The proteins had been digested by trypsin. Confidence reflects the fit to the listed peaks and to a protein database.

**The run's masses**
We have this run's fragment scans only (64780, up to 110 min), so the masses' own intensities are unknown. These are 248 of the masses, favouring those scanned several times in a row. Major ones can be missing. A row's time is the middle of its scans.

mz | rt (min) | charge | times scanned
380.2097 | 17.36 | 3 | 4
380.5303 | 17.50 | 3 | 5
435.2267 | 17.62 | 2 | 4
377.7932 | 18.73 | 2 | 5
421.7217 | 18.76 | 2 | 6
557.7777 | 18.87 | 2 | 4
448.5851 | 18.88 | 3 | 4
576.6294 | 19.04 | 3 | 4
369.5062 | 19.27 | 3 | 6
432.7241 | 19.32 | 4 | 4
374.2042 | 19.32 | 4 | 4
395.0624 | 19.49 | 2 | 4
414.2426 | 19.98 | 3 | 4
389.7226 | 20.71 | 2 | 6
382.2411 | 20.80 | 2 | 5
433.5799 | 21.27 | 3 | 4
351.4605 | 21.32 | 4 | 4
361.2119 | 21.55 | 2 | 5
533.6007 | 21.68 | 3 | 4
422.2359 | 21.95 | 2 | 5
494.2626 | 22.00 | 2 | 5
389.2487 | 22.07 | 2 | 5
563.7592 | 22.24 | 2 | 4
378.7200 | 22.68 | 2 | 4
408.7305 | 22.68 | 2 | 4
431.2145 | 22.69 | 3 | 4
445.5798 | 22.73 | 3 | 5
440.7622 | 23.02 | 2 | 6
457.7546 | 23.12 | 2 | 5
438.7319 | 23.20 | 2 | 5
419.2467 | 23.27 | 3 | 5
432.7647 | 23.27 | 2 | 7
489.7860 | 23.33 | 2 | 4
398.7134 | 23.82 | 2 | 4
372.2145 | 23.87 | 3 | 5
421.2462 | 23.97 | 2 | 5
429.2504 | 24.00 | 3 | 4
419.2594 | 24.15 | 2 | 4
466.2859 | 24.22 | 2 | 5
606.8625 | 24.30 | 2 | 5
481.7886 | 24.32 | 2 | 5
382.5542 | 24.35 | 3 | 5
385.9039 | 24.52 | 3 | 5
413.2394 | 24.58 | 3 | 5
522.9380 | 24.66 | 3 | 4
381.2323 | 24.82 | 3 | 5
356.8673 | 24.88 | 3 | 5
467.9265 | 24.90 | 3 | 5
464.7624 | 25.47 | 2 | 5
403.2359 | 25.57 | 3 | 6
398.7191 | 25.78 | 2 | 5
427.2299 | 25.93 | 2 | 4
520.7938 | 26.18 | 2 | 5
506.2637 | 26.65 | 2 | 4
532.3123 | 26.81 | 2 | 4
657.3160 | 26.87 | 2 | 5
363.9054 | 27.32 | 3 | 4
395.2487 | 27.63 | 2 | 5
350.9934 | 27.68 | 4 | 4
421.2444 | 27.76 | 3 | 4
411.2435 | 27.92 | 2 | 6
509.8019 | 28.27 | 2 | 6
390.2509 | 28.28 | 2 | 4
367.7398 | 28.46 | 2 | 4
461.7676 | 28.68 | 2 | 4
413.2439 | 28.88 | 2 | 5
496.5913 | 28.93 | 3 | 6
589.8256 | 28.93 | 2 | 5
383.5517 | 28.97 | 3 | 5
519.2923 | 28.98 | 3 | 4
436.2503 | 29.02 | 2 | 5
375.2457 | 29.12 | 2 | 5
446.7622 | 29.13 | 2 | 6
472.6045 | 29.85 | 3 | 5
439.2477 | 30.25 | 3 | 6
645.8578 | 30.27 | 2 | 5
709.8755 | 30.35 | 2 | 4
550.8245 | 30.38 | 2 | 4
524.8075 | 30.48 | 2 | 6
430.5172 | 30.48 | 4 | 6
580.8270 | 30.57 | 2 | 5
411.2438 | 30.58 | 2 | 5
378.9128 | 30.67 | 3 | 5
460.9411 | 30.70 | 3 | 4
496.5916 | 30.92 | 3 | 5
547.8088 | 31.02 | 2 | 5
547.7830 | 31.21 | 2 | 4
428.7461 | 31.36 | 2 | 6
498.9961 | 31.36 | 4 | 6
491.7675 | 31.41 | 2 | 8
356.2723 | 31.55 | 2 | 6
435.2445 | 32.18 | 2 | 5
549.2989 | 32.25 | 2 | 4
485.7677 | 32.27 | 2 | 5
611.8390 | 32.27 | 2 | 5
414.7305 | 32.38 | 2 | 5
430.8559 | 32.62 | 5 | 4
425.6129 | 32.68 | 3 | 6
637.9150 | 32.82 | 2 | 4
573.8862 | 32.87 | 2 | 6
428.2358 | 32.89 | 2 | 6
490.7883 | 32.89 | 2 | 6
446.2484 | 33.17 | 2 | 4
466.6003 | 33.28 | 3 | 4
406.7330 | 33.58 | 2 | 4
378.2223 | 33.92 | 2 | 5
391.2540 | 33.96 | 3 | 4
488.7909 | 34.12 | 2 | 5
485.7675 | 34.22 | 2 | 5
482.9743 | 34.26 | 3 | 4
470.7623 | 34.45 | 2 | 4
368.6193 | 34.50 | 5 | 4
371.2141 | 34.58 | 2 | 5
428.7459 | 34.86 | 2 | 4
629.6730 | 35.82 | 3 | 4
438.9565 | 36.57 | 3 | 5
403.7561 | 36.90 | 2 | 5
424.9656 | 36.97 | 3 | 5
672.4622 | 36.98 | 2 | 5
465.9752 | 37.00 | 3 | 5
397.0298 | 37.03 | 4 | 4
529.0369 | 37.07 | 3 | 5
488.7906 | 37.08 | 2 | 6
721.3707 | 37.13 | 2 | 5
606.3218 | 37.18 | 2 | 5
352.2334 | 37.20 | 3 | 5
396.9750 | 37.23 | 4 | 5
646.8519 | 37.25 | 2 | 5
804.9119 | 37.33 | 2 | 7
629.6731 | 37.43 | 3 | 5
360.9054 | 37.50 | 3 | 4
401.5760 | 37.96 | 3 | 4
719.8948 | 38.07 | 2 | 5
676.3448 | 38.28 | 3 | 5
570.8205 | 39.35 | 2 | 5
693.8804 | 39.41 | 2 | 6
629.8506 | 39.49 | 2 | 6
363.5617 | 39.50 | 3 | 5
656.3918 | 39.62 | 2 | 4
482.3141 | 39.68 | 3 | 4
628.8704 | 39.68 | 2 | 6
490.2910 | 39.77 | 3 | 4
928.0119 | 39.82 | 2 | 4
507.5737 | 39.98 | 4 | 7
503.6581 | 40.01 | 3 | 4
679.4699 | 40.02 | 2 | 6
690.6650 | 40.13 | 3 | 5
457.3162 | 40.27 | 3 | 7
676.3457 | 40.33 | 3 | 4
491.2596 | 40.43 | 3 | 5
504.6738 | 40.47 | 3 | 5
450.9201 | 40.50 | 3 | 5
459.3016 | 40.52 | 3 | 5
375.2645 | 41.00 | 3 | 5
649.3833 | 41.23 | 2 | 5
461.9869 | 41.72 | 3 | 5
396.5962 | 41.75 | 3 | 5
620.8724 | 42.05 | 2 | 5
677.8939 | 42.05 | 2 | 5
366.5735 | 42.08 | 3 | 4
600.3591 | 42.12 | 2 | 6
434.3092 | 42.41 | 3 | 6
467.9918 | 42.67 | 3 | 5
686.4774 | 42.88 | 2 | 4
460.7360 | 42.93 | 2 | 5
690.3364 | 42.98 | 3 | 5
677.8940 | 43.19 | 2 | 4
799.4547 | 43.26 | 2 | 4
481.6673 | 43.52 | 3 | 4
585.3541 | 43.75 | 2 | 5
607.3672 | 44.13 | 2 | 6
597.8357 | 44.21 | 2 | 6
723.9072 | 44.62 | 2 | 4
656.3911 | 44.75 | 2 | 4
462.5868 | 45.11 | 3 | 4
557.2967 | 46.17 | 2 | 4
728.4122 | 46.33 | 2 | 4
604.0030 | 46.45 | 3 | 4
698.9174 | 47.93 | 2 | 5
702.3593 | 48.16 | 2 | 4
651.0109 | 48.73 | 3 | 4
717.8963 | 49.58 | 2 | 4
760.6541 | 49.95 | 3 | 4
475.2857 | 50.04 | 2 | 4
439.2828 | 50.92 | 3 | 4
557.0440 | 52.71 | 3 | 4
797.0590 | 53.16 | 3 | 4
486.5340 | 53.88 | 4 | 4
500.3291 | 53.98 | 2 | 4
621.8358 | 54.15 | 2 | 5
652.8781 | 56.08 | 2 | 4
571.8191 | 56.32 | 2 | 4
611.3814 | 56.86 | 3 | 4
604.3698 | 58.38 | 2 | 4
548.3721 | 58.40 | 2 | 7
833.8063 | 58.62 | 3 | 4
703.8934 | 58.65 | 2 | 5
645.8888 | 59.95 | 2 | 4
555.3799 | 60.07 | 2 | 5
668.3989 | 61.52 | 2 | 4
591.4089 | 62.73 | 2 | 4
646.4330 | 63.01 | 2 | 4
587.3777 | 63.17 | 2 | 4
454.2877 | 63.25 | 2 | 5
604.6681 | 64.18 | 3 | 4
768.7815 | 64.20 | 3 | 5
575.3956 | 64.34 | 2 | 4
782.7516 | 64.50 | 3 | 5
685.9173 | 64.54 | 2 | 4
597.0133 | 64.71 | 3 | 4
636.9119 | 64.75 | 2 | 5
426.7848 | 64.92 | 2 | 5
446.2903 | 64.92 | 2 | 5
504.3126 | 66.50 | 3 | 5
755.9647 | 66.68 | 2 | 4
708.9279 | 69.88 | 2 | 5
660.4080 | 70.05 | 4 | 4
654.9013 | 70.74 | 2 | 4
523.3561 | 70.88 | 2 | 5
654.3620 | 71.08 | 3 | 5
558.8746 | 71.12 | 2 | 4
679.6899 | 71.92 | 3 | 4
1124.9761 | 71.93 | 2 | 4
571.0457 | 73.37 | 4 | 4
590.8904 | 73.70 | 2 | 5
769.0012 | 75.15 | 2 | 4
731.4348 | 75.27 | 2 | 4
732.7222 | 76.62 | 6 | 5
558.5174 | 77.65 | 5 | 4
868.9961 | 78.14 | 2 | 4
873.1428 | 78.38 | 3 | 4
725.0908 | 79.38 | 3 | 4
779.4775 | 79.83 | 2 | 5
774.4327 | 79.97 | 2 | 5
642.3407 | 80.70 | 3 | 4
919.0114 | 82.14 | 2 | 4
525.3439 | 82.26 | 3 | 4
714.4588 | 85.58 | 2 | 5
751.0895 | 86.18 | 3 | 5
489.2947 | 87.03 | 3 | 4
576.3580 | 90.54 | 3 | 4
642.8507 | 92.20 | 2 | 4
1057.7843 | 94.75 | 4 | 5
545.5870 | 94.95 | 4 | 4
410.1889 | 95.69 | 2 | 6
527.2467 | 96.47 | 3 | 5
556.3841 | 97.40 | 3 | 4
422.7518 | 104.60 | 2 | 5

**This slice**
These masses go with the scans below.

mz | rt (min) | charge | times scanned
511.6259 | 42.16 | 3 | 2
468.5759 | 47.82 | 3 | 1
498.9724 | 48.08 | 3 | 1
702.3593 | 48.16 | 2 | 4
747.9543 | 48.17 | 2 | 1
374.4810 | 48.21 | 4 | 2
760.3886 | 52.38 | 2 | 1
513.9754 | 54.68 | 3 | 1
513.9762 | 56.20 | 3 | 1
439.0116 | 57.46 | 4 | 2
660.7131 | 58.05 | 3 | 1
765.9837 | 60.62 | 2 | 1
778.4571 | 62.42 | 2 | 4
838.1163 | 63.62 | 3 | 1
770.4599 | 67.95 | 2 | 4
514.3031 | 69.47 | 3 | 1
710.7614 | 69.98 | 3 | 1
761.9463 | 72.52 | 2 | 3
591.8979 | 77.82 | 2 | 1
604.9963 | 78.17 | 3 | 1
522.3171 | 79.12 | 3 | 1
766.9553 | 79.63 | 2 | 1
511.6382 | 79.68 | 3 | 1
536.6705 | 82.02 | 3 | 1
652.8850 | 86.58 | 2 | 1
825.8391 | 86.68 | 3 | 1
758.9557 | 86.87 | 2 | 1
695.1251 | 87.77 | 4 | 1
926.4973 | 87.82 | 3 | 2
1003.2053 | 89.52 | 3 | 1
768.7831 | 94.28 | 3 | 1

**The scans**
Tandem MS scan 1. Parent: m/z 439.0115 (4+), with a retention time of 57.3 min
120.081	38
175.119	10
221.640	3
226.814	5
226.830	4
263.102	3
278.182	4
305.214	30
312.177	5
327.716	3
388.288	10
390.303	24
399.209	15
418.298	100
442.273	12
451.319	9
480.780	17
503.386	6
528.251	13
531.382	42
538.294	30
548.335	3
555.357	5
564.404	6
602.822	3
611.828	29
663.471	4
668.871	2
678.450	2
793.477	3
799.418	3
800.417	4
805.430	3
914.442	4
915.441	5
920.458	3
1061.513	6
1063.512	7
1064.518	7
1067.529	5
Best candidate: (+304.21)-LIFDK(+304.21)ESHR (prob. 99%)
Fragment ions: b(1) = 418.298, b(2) = 531.382, F immonium = 120.081, y(6)(2+) = 538.294, intact tag = 305.214, y(7)(2+) = 611.828, a(1) = 390.303, y(5)(2+) = 480.780, y(3) = 399.209, y(4) = 528.251, y(1) = 175.119, a(2) = 503.386, y(2) = 312.177, int. DK(+304.21) = 548.335, int. FD = 263.102, y(7)-H2O(2+) = 602.822, b(4) = 793.477, b(3) = 678.450

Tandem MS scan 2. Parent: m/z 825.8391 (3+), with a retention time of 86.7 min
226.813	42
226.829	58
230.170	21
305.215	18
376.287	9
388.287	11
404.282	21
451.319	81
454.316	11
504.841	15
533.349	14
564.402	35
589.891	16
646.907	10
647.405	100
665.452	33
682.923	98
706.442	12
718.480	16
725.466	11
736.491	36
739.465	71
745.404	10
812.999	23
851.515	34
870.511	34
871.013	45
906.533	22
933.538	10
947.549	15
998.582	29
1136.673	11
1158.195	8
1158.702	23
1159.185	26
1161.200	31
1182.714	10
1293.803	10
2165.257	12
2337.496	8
Best candidate: (+304.21)-VK(+304.21)ATGLDALFDATIK(+304.21) (prob. 50%); or (+304.21)-VK(+304.21)ATGLDALFDATLK(+304.21) (prob. 50%)
Fragment ions, assuming the first: b(7)(2+) = 647.405, b(8)(2+) = 682.923, y(1) = 451.319, b(9)(2+) = 739.465, b(11)(2+) iso1 = 871.013, y(4) = 736.491, y(2) = 564.402, b(11)(2+) = 870.511, y(5) = 851.515, y(3) = 665.452, y(6) = 998.582, b(10)(2+) = 812.999, b(1) = 404.282, intact tag = 305.215, b(6)(2+) = 589.891, y(4)-H2O = 718.480, b(4)(2+) = 504.841, b(13)-H2O(2+) = 947.549, b(5)(2+) = 533.349, b(3)(2+) = 454.316, b(7) = 1293.803, y(8) = 1182.714, a(1) = 376.287

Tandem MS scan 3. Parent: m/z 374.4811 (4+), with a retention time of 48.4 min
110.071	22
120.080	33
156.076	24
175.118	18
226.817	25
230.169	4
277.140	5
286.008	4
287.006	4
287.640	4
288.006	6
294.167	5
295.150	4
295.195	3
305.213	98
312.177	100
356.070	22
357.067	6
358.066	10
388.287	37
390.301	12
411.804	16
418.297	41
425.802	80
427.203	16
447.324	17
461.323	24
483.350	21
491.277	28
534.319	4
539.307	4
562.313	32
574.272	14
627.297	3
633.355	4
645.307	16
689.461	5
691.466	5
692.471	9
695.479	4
Best candidate: (+304.21)-LK(+304.21)AFDHR (prob. 99%)
Fragment ions: y(2) = 312.177, intact tag = 305.213, b(2)(2+) = 425.802, b(1) = 418.297, F immonium = 120.080, b(3)(2+) = 461.323, H immonium = 110.071, y(1) = 175.118, y(5) = 645.307, y(3) = 427.203, y(4) = 574.272, a(1) = 390.301, y(2)-H2O = 294.167, y(2)-NH3 = 295.150, y(6)(2+) = 539.307, y(4)(2+) = 287.640, y(5)-H2O = 627.297

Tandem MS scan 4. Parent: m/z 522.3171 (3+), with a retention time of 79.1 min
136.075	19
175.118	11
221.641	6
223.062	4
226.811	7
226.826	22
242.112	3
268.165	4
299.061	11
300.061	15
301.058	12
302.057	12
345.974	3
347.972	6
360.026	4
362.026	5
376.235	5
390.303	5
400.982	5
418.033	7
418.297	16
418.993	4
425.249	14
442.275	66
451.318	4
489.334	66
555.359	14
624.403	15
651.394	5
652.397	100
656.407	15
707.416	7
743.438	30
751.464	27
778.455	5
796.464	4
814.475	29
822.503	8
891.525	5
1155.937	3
Best candidate: (+304.21)-LAYVASTLPAVR (prob. 99%)
Fragment ions: b(3) = 652.397, y(4) = 442.275, b(2) = 489.334, y(7) = 743.438, y(8) = 814.475, b(4) = 751.464, Y immonium = 136.075, b(1) = 418.297, y(6) = 656.407, a(3) = 624.403, y(5) = 555.359, y(4)-NH3 = 425.249, y(1) = 175.118, b(5) = 822.503, y(4)(2+) = 221.641, b(6)-H2O = 891.525, a(1) = 390.303, int. PAV = 268.165, y(8)-H2O = 796.464

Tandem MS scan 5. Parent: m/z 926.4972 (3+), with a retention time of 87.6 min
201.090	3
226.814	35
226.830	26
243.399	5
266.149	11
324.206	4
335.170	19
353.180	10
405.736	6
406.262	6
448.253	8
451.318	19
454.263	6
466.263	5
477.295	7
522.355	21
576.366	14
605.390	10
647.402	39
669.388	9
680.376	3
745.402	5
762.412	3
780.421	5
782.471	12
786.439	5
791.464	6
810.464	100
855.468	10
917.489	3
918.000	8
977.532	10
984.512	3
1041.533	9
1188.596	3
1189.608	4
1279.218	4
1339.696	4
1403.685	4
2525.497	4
Best candidate: (+304.21)-TAVAYPPASLVNTFGEWM(+15.99)AK(+304.21) (prob. 99%)
Fragment ions: b(5) = 810.464, b(4) = 647.402, y(2) = 522.355, y(1) = 451.318, b(3) = 576.366, a(5) = 782.471, int. PPA = 266.149, y(3)-CH4SO = 605.390, y(4) = 855.468, y(6)-CH4SO = 977.532, int. PPAS = 353.180, y(6) = 1041.533, y(3) = 669.388, b(2) = 477.295, b(1) = 406.262, int. PPASL = 466.263, y(7) iso1 = 1189.608, y(9) = 1403.685, y(9)-CH4SO = 1339.696, y(5) = 984.512, y(7) = 1188.596

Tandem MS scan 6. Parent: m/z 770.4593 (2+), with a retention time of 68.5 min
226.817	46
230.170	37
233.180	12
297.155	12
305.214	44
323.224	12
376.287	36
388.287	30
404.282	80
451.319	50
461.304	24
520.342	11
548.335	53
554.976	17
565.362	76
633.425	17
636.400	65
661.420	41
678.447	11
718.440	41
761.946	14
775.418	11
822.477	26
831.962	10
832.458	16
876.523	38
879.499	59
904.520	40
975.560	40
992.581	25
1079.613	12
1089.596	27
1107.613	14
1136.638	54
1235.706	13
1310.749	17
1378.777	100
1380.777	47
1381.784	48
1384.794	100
Best candidate: (+304.21)-VGSLGWANK(+304.21) (prob. 99%)
Fragment ions: b(1) = 404.282, y(2) = 565.362, y(3) = 636.400, y(5) = 879.499, y(8) = 1136.638, b(3) = 548.335, y(1) = 451.319, intact tag = 305.214, b(5) = 718.440, b(4) = 661.420, b(7) = 975.560, b(6) = 904.520, a(6) = 876.523, a(1) = 376.287, b(8) = 1089.596, y(4) = 822.477, y(6) = 992.581, b(2) = 461.304, a(4) = 633.425, p-NH3(2+) = 761.946, y(7) = 1079.613, a(3) = 520.342

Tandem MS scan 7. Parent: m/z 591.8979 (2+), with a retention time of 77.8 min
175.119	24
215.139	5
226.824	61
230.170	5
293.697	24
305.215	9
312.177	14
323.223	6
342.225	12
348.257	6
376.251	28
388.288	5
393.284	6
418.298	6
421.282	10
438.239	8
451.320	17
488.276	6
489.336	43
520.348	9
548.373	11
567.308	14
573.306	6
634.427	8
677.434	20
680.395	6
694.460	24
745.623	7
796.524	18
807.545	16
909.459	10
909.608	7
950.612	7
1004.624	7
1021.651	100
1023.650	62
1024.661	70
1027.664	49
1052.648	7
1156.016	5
Best candidate: (+304.21)-ALPPLLVR (prob. 80%)
Fragment ions: b(2) = 489.336, b(1) = 376.251, y(1) = 175.119, y(6) = 694.460, y(6)-NH3 = 677.434, b(5) = 796.524, y(7) = 807.545, int. LPPL = 421.282, intact tag = 305.215, int. PPLLV = 520.348, b(6) = 909.608, a(1) = 348.257

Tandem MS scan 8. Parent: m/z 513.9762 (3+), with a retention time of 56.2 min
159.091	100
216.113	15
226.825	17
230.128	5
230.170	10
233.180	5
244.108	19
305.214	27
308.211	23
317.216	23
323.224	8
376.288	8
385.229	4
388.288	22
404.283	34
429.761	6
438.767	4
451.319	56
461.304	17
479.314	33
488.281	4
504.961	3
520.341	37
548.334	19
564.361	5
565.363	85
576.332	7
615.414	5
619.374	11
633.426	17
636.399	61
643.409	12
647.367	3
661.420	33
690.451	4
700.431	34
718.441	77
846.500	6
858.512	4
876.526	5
The same neutral mass as scan 6, at another charge, but 12 min earlier. The peaks in common include scan 6's b(1), b(2), b(3), b(4), b(5), y(1), y(2) and y(3).
Best candidate: (+304.21)-VGSLGWANK(+304.21) (prob. 99%)
Fragment ions: W immonium = 159.091, y(2) = 565.363, b(5) = 718.441, y(3) = 636.399, y(1) = 451.319, a(3) = 520.341, b(5)-H2O = 700.431, b(1) = 404.283, b(4) = 661.420, intact tag = 305.214, b(3) = 548.334, int. GW = 244.108, b(2) = 461.304, a(4) = 633.426, int. GW-CO = 216.113, b(4)-H2O = 643.409, y(3)-NH3 = 619.374, a(1) = 376.288, y(6)-NH3(2+) = 488.281, a(5) = 690.451

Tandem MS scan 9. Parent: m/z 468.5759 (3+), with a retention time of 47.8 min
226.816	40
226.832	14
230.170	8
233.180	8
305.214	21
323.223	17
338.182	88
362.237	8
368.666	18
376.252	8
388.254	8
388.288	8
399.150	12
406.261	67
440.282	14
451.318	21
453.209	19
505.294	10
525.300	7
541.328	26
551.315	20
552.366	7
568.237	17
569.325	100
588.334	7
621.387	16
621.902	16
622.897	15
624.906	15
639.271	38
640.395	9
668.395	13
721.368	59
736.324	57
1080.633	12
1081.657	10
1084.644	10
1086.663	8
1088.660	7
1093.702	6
Best candidate: (+304.21)-TYVPADDYR (prob. 99%)
Fragment ions: b(2) = 569.325, y(2) = 338.182, b(1) = 406.261, y(6) = 736.324, y(5) = 639.271, a(2) = 541.328, intact tag = 305.214, b(2)-H2O = 551.315, y(3) = 453.209, y(6)(2+) = 368.666, y(4) = 568.237, b(3) = 668.395, int. PADD = 399.150, a(3) = 640.395

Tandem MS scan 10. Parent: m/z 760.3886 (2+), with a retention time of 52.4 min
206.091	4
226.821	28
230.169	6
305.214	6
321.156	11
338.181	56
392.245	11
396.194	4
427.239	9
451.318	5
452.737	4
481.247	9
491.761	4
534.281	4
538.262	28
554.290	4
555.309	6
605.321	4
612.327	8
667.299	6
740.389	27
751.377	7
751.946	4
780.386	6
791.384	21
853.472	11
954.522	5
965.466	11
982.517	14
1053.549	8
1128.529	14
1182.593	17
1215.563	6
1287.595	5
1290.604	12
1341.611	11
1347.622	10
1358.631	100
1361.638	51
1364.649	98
Best candidate: (+304.21)-SYGQLEAEYR (prob. 99%)
Fragment ions: y(2) = 338.181, y(4) = 538.262, b(4) = 740.389, b(8) = 1182.593, b(6) = 982.517, y(9) = 1128.529, b(1) = 392.245, b(5) = 853.472, y(8) = 965.466, y(2)-NH3 = 321.156, b(7) = 1053.549, b(3) = 612.327, p-H2O(2+) = 751.377, y(5) = 667.299, y(6) = 780.386, b(2) = 555.309, intact tag = 305.214, a(6) = 954.522

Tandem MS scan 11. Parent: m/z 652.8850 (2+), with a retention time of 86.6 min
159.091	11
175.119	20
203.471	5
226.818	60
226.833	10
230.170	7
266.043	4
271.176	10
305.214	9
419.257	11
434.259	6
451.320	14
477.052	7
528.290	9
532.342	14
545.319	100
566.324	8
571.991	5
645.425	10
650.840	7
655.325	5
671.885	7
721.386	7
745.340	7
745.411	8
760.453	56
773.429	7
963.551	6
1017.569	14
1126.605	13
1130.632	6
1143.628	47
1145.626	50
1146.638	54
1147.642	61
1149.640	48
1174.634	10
Best candidate: (+304.21)-NILDWALR (prob. 99%)
Fragment ions: y(4) = 545.319, b(4) = 760.453, y(1) = 175.119, b(2) = 532.342, b(6) = 1017.569, b(1) = 419.257, W immonium = 159.091, b(3) = 645.425, y(2)-NH3 = 271.176, intact tag = 305.214, y(4)-NH3 = 528.290, y(6) = 773.429

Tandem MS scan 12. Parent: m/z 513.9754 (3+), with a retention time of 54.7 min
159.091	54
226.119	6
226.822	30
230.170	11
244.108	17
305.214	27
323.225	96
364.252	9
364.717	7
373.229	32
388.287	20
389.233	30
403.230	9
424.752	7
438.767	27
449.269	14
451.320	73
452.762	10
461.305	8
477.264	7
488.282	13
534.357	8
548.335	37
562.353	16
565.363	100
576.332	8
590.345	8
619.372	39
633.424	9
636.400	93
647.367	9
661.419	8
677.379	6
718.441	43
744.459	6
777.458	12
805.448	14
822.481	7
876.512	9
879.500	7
The same neutral mass as scan 6, in a different charge state, but 14 min earlier. The peaks in common include that scan's b(3), b(4), b(5), y(1), y(2), y(3), y(4) and y(5).
Best candidate: (+304.21)-VGSLGWANK(+304.21) (prob. 99%)
Fragment ions: y(2) = 565.363, y(3) = 636.400, y(1) = 451.320, W immonium = 159.091, b(5) = 718.441, y(3)-NH3 = 619.372, b(3) = 548.335, intact tag = 305.214, int. GW = 244.108, y(4)-NH3 = 805.448, y(6)-NH3(2+) = 488.282, y(4)-NH3(2+) = 403.230, a(4) = 633.424, b(4) = 661.419, b(2) = 461.305, y(4) = 822.481, y(5) = 879.500

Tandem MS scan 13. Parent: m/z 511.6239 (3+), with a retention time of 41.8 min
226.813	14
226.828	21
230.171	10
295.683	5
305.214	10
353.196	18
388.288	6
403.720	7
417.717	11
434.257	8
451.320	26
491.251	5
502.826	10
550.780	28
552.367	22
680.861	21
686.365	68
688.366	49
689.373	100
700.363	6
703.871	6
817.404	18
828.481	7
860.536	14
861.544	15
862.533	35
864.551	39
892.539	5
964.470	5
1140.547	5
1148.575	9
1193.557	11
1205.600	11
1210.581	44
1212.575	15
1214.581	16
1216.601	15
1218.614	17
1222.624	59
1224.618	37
Best candidate: (+304.21)-ERDEFTK(+304.21) (prob. 99%)
Fragment ions: y(1) = 451.320, y(2) = 552.367, b(3)(2+) = 353.196, b(4)-NH3 = 817.404, b(4)(2+) = 417.717, intact tag = 305.214, b(1) = 434.257, y(4) = 828.481, b(5)(2+) = 491.251, b(2)(2+) = 295.683, b(5)-NH3 = 964.470

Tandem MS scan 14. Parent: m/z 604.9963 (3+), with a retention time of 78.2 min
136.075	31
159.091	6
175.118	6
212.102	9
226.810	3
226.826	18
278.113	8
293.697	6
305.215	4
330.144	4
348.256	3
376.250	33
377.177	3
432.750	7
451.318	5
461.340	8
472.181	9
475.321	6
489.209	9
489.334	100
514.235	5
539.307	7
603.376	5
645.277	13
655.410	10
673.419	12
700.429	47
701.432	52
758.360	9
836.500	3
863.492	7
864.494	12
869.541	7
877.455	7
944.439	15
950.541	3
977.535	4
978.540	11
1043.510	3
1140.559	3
Best candidate: (+304.21)-AIPSPVWLMHSDR (prob. 99%)
Fragment ions: b(2) = 489.334, b(1) = 376.250, y(7) = 944.439, y(5) = 645.277, b(4) = 673.419, b(4)-H2O = 655.410, y(6) = 758.360, a(2) = 461.340, b(6) = 869.541, W immonium = 159.091, y(1) = 175.118, y(4) = 514.235, intact tag = 305.215, a(1) = 348.256, y(3) = 377.177, y(8) = 1043.510, y(9) = 1140.559

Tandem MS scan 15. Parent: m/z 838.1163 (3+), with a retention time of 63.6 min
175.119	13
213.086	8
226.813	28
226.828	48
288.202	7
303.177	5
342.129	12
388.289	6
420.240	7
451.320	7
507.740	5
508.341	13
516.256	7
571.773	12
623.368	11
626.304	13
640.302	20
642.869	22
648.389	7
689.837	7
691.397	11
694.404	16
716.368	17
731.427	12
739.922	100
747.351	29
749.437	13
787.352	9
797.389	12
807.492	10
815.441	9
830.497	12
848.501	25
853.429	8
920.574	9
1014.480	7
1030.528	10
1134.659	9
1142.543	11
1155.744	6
Best candidate: (+304.21)-DHDDVQQHVDVLLADGK(+304.21) (prob. 99%)
Fragment ions: b(10)(2+) = 747.351, b(8)(2+) = 640.302, y(4) = 694.404, y(2) = 508.341, b(7)(2+) = 571.773, y(3) = 623.368, b(7) = 1142.543, y(5) = 807.492, b(4) = 787.352, y(6) = 920.574, y(8) = 1134.659, b(12)(2+) = 853.429, b(9)(2+) = 689.837, b(6) = 1014.480, y(1) = 451.320, b(1) = 420.240, b(6)(2+) = 507.740

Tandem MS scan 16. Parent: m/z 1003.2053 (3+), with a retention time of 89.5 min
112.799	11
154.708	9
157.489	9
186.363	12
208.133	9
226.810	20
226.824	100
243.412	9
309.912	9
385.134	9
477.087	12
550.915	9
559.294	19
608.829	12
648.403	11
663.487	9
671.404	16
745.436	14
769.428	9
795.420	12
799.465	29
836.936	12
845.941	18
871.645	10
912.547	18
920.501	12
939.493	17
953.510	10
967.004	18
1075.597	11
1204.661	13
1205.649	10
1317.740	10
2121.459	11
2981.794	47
Best candidate: (+304.21)-SSNVDLNTVFAHTIEYIGAGYK(+304.21) (prob. 90%)
Fragment ions: y(5) = 799.465, b(15)(2+) = 967.004, b(13)(2+) = 845.941, y(6) = 912.547, y(3) = 671.404, y(8) = 1204.661, b(6) = 920.501, b(12)(2+) = 795.420, b(13)-H2O(2+) = 836.936, y(9) = 1317.740, y(11)-H2O(2+) = 769.428

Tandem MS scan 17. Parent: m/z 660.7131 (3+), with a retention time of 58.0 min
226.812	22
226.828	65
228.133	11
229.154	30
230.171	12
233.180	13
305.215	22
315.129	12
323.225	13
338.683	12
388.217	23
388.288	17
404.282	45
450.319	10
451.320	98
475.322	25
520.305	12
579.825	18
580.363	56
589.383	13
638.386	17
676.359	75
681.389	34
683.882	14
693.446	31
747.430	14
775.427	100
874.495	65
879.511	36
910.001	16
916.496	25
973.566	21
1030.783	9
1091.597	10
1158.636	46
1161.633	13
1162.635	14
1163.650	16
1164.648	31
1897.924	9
Best candidate: (+304.21)-EGQGVVVQGELEK(+304.21) (prob. 99%)
Fragment ions: b(5) = 775.427, y(1) = 451.320, b(4) = 676.359, b(6) = 874.495, y(2) = 580.363, b(9) = 1158.636, y(5) = 879.511, y(3) = 693.446, intact tag = 305.215, b(7) = 973.566, a(5) = 747.430, int. QGE = 315.129, int. VQ = 228.133

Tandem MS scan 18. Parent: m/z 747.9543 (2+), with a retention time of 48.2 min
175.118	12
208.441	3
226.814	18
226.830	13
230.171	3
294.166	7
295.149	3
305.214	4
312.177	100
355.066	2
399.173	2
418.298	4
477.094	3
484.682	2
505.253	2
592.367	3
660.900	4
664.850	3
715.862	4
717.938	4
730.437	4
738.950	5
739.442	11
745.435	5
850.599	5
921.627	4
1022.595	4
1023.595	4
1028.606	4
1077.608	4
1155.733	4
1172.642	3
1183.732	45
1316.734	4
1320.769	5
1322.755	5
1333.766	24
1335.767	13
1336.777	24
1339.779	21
Same neutral mass as scan 3, at another charge and at about the same time. Recurring here: that scan's b(1), y(1) and y(2).
Best candidate: (+304.21)-LK(+304.21)AFDHR (prob. 90%)
Fragment ions: y(2) = 312.177, b(5) = 1183.732, y(1) = 175.118, p-NH3(2+) = 739.442, y(2)-H2O = 294.166, b(2) = 850.599, p-H2O(2+) = 738.950, b(6) = 1320.769, intact tag = 305.214, y(6) = 1077.608, a(5) = 1155.733, b(1) = 418.298, b(6)(2+) = 660.900, b(3) = 921.627, y(2)-NH3 = 295.149, b(5)(2+) = 592.367

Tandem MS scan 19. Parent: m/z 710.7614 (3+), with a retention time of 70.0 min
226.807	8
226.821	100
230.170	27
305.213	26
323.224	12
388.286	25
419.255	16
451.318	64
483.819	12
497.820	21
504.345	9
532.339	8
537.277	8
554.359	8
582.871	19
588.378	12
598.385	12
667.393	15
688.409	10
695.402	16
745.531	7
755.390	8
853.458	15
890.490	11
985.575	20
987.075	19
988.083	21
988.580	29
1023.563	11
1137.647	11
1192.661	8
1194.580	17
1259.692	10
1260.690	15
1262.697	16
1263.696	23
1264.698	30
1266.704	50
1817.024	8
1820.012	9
Best candidate: (+304.21)-K(+304.21)AWLGLGESEK(+304.21) (prob. 99%)
Fragment ions: y(1) = 451.318, intact tag = 305.213, b(3)(2+) = 497.820, b(5)(2+) = 582.871, y(3) = 667.393, y(5) = 853.458, y(7) = 1023.563, b(4)(2+) = 554.359

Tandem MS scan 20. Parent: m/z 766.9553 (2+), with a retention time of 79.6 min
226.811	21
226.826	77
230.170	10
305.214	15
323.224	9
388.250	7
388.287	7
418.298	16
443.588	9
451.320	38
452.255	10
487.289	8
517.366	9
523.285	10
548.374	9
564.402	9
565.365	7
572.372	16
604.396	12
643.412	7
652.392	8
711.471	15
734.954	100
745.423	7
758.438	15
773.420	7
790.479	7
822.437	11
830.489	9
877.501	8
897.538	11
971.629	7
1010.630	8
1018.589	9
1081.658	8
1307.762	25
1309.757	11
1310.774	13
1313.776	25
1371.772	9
Best candidate: (+304.21)-M(+15.99)AIADFLK(+304.21) (prob. 99%)
Fragment ions: p-CH4SO(2+) = 734.954, y(1) = 451.320, b(3)-CH4SO = 572.372, y(3) = 711.471, intact tag = 305.214, p-NH3(2+) = 758.438, y(5) = 897.538, b(5) = 822.437, b(2) = 523.285, b(1) = 452.255, b(7)-CH4SO = 1018.589, y(2) = 564.402, y(7) = 1081.658, y(6) = 1010.630, b(4)-CH4SO = 643.412

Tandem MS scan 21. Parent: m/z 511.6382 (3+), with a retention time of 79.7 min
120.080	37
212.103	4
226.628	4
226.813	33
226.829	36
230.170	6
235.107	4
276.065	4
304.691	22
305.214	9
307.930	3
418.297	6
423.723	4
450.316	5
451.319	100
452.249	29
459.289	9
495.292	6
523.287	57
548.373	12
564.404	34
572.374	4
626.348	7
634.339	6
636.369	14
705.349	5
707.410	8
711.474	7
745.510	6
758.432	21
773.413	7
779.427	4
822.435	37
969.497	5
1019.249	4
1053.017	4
Same neutral mass as scan 20, at another charge and at about the same time. The peaks in common include that scan's b(1), b(2), b(5), y(1), y(2) and y(3).
Best candidate: (+304.21)-M(+15.99)AIADFLK(+304.21) (prob. 99%)
Fragment ions: y(1) = 451.319, b(2) = 523.287, b(5) = 822.435, F immonium = 120.080, y(2) = 564.404, b(1) = 452.249, b(5)-CH4SO = 758.432, b(3) = 636.369, intact tag = 305.214, b(2)-CH4SO = 459.289, b(4) = 707.410, y(3) = 711.474, a(2) = 495.292, b(6) = 969.497, b(3)-CH4SO = 572.374

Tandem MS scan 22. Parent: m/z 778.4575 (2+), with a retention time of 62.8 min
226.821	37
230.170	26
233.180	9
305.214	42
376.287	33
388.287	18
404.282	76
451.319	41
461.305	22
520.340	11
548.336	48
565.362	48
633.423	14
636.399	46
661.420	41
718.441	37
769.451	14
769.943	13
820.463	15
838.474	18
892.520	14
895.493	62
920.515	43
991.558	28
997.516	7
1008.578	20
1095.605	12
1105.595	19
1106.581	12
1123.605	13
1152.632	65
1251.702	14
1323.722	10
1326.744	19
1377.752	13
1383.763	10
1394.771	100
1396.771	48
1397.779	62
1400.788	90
Against scan 8, this peptide measures about 15.99 Da heavier. Recurring here: scan 8's b(1), b(2), b(3), b(4), b(5), y(1), y(2) and y(3).
Best candidate: (+304.21)-VGSLGW(+15.99)ANK(+304.21) (prob. 90%)
Fragment ions: b(1) = 404.282, y(8) = 1152.632, y(5) = 895.493, b(3) = 548.336, y(2) = 565.362, y(3) = 636.399, b(6) = 920.515, intact tag = 305.214, b(4) = 661.420, y(1) = 451.319, b(5) = 718.441, a(1) = 376.287, b(7) = 991.558, b(2) = 461.305, y(6) = 1008.578, b(8) = 1105.595, y(4) = 838.474, y(4)-H2O = 820.463, a(4) = 633.423, p-H2O(2+) = 769.451, a(6) = 892.520, p-NH3(2+) = 769.943, y(7) = 1095.605, a(3) = 520.340

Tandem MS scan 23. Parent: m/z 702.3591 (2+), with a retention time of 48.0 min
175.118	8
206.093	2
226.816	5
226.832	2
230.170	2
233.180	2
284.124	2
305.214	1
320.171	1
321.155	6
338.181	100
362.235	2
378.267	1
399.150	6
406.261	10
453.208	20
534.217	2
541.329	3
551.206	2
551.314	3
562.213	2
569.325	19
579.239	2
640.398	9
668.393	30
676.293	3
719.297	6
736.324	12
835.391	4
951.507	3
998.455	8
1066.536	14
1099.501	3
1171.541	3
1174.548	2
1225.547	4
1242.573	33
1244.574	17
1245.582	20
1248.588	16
The same neutral mass as scan 9, at another charge and at about the same time. The peaks in common include scan 9's b(1), b(2), b(3), y(2), y(3) and y(6).
Best candidate: (+304.21)-TYVPADDYR (prob. 99%)
Fragment ions: y(2) = 338.181, b(3) = 668.393, y(3) = 453.208, b(2) = 569.325, b(7) = 1066.536, y(6) = 736.324, b(1) = 406.261, a(3) = 640.398, y(1) = 175.118, y(8) = 998.455, y(6)-NH3 = 719.297, int. PADD = 399.150, y(2)-NH3 = 321.155, y(7) = 835.391, b(6) = 951.507, a(2) = 541.329, b(2)-H2O = 551.314, y(4)-NH3 = 551.206, int. PAD = 284.124, int. PADDY = 562.213, intact tag = 305.214, y(2)-H2O = 320.171, a(1) = 378.267

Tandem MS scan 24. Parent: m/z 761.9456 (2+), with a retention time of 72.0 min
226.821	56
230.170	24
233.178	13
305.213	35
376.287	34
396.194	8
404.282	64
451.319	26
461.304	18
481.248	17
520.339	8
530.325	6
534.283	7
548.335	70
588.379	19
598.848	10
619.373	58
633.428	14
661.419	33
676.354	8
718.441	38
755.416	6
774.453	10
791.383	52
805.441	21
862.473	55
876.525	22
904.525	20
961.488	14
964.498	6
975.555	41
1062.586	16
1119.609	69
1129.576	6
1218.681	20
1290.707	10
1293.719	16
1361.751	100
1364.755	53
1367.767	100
Relative to scan 6, this peptide measures about 17.03 Da lighter. The peaks in common include scan 6's b(1), b(2), b(3), b(4), b(5), b(6), b(7) and y(1). Shifted by that mass: scan 6's y(3) to 619.373, y(5) to 862.473, y(7) to 1062.586, y(8) to 1119.609.
Best candidate: (+304.21)-VGSLGWAN(-17.03)K(+304.21) (prob. 65%)
Fragment ions: b(3) = 548.335, y(8) = 1119.609, b(1) = 404.282, y(3) = 619.373, y(5) = 862.473, b(7) = 975.555, b(5) = 718.441, intact tag = 305.213, a(1) = 376.287, b(4) = 661.419, y(1) = 451.319, a(6) = 876.525, b(6) = 904.525, b(2) = 461.304, y(7) = 1062.586, a(4) = 633.428, a(3) = 520.339, b(3)-H2O = 530.325

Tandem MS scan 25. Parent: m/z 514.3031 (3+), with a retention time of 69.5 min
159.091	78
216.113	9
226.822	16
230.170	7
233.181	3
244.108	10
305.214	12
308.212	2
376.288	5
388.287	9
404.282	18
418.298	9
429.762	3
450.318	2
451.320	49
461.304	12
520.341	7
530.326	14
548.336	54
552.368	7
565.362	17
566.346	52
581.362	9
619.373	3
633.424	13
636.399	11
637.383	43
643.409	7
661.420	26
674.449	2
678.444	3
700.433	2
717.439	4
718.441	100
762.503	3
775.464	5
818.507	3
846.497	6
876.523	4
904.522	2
Against scan 8, this peptide measures about 0.98 Da heavier. Recurring here: scan 8's b(1), b(2), b(3), b(4), b(5) and y(1). Moved by the same mass: that scan's y(2) to 566.346, y(3) to 637.383.
Best candidate: (+304.21)-VGSLGWAN(+0.98)K(+304.21) (prob. 99%)
Fragment ions: b(5) = 718.441, W immonium = 159.091, b(3) = 548.336, y(2) = 566.346, y(1) = 451.320, y(3) = 637.383, b(4) = 661.420, b(1) = 404.282, b(3)-H2O = 530.326, a(4) = 633.424, intact tag = 305.214, b(2) = 461.304, int. GW = 244.108, int. GW-CO = 216.113, a(3) = 520.341, b(4)-H2O = 643.409, a(1) = 376.288, a(6) = 876.523, y(3)-H2O = 619.373, b(5)-H2O = 700.433, b(6) = 904.522

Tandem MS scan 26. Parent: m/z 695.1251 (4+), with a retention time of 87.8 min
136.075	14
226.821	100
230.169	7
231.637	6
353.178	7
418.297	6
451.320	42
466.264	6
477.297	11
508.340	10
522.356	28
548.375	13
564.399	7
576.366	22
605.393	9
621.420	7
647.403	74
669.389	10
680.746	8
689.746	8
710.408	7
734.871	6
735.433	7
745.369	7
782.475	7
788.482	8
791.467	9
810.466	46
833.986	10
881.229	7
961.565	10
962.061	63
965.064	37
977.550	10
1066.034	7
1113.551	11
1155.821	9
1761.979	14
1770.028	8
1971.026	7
Same neutral mass as scan 5, in a different charge state and at about the same time. Shared peaks include that scan's b(2), b(3), b(4), b(5), y(1), y(2) and y(3).
Best candidate: (+304.21)-TAVAYPPASLVNTFGEWM(+15.99)AK(+304.21) (prob. 90%)
Fragment ions: b(4) = 647.403, b(5) = 810.466, y(1) = 451.320, y(2) = 522.356, b(3) = 576.366, Y immonium = 136.075, a(3) = 548.375, b(2) = 477.297, y(3) = 669.389, y(4)-CH4SO = 791.467, y(3)-CH4SO = 605.393, a(5) = 782.475, int. PPAS = 353.178, y(16)(2+) = 1066.034, int. PPASL = 466.264

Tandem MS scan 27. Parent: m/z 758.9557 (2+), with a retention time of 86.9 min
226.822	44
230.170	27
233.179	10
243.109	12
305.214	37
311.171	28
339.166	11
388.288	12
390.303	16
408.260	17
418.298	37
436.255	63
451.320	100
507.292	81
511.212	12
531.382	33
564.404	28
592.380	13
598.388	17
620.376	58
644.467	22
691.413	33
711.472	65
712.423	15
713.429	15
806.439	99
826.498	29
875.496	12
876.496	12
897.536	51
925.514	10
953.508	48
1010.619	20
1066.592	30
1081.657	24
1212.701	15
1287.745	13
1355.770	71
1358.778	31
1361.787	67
Compared with scan 21, the neutral mass is about 16.00 Da lighter. Recurring here: that scan's y(1), y(2) and y(3). Shifted by that mass: that scan's b(1) to 436.255, b(2) to 507.292, b(3) to 620.376, b(4) to 691.413, b(5) to 806.439.
Best candidate: (+304.21)-MAIADFLK(+304.21) (prob. 99%)
Fragment ions: y(1) = 451.320, b(5) = 806.439, b(2) = 507.292, y(3) = 711.472, b(1) = 436.255, b(3) = 620.376, y(5) = 897.536, b(6) = 953.508, intact tag = 305.214, b(4) = 691.413, b(7) = 1066.592, y(4) = 826.498, y(2) = 564.404, y(7) = 1081.657, y(6) = 1010.619, a(1) = 408.260, a(3) = 592.380, a(6) = 925.514

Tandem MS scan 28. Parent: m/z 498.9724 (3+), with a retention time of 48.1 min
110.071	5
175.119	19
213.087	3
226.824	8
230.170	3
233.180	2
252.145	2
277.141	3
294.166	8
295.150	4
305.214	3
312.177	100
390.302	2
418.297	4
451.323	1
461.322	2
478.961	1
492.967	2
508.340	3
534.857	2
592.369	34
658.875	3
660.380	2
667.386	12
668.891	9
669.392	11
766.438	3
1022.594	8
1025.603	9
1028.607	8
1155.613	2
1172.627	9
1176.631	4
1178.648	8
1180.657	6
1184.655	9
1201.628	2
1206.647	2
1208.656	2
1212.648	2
Same neutral mass as scan 3, at another charge and at about the same time. The peaks in common include that scan's b(1), b(3)(2+), y(1) and y(2).
Best candidate: (+304.21)-LK(+304.21)AFDHR (prob. 95%)
Fragment ions: y(2) = 312.177, b(5)(2+) = 592.369, y(1) = 175.119, y(2)-H2O = 294.166, H immonium = 110.071, b(1) = 418.297, y(2)-NH3 = 295.150, intact tag = 305.214, int. K(+304.21)AFD = 766.438, p-H2O(3+) = 492.967, b(3)(2+) = 461.322, b(4)(2+) = 534.857, a(1) = 390.302

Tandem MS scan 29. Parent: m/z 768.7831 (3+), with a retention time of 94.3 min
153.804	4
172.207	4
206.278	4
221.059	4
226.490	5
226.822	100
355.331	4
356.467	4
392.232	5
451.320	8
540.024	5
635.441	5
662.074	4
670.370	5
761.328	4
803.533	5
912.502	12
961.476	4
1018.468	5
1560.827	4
Best candidate: (+304.21)-TTYLELLSEFPAALK(+304.21) (prob. 90%)
Fragment ions: b(5) = 912.502, y(1) = 451.320, y(5) = 803.533, y(3) = 635.441, b(3) = 670.370

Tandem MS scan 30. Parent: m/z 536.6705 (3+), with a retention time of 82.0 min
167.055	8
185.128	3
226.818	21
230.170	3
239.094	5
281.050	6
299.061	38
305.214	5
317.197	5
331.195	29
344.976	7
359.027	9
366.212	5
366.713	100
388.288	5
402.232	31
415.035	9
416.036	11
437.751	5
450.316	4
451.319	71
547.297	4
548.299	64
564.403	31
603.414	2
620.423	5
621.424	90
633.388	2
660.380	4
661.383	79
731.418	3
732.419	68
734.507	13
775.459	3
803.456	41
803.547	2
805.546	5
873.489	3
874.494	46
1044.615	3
Best candidate: (+304.21)-AGDIAAAIGLK(+304.21) (prob. 99%)
Fragment ions: y(3) = 621.424, b(4) = 661.383, y(1) = 451.319, b(5) = 732.419, b(3) = 548.299, b(7) = 874.494, b(6) = 803.456, y(2) = 564.403, y(4) = 734.507, y(5) = 805.546, intact tag = 305.214, int. IA = 185.128, a(6) = 775.459, a(4) = 633.388, y(3)-H2O = 603.414

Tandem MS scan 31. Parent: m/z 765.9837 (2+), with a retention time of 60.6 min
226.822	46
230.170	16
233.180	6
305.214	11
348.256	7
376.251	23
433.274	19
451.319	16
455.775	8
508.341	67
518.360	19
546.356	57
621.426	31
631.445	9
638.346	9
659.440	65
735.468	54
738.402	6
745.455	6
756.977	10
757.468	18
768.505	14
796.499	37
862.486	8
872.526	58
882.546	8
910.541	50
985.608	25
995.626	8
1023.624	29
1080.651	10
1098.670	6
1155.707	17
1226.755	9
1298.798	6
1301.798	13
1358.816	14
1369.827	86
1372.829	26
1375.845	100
Best candidate: (+304.21)-AGLLHNIGK(+304.21) (prob. 99%)
Fragment ions: y(2) = 508.341, b(4) = 659.440, y(5) = 872.526, b(3) = 546.356, y(4) = 735.468, b(6) = 910.541, b(5) = 796.499, y(3) = 621.426, b(7) = 1023.624, y(6) = 985.608, b(1) = 376.251, b(2) = 433.274, a(3) = 518.360, p-NH3(2+) = 757.468, y(8) = 1155.707, y(1) = 451.319, a(5) = 768.505, intact tag = 305.214, b(8) = 1080.651, p-H2O(2+) = 756.977, a(4) = 631.445, a(6) = 882.546, a(7) = 995.626, b(6)(2+) = 455.775, a(1) = 348.256

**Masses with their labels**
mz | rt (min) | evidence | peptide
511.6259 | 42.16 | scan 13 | (+304.21)-ERDEFTK(+304.21)
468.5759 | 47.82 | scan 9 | (+304.21)-TYVPADDYR
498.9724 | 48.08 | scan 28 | (+304.21)-LK(+304.21)AFDHR
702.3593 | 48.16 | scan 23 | (+304.21)-TYVPADDYR
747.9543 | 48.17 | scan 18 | (+304.21)-LK(+304.21)AFDHR
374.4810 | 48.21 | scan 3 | (+304.21)-LK(+304.21)AFDHR
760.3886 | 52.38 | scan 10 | (+304.21)-SYGQLEAEYR
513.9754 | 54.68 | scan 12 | (+304.21)-VGSLGWANK(+304.21)
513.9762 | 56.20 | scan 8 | (+304.21)-VGSLGWANK(+304.21)
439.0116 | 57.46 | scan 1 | (+304.21)-LIFDK(+304.21)ESHR
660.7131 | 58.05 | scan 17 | (+304.21)-EGQGVVVQGELEK(+304.21)
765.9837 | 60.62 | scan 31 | (+304.21)-AGLLHNIGK(+304.21)
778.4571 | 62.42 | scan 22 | (+304.21)-VGSLGW(+15.99)ANK(+304.21)
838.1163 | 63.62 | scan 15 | (+304.21)-DHDDVQQHVDVLLADGK(+304.21)
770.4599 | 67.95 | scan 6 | (+304.21)-VGSLGWANK(+304.21)
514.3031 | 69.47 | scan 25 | (+304.21)-VGSLGWAN(+0.98)K(+304.21)
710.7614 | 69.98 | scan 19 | (+304.21)-K(+304.21)AWLGLGESEK(+304.21)
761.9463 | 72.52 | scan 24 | (+304.21)-VGSLGWAN(-17.03)K(+304.21) (uncertain)
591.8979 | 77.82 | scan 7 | (+304.21)-ALPPLLVR (uncertain)
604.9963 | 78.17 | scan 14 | (+304.21)-AIPSPVWLMHSDR
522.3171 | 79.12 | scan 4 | (+304.21)-LAYVASTLPAVR
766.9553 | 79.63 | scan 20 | (+304.21)-M(+15.99)AIADFLK(+304.21)
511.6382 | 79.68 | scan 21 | (+304.21)-M(+15.99)AIADFLK(+304.21)
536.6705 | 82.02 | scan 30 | (+304.21)-AGDIAAAIGLK(+304.21)
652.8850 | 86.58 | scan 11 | (+304.21)-NILDWALR
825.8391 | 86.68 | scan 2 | (+304.21)-VK(+304.21)ATGLDALFDATIK(+304.21) (I or L uncertain)
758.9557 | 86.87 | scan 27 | (+304.21)-MAIADFLK(+304.21)
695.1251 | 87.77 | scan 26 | (+304.21)-TAVAYPPASLVNTFGEWM(+15.99)AK(+304.21)
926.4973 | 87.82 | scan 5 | (+304.21)-TAVAYPPASLVNTFGEWM(+15.99)AK(+304.21)
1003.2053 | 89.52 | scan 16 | (+304.21)-SSNVDLNTVFAHTIEYIGAGYK(+304.21)
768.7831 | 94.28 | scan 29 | (+304.21)-TTYLELLSEFPAALK(+304.21)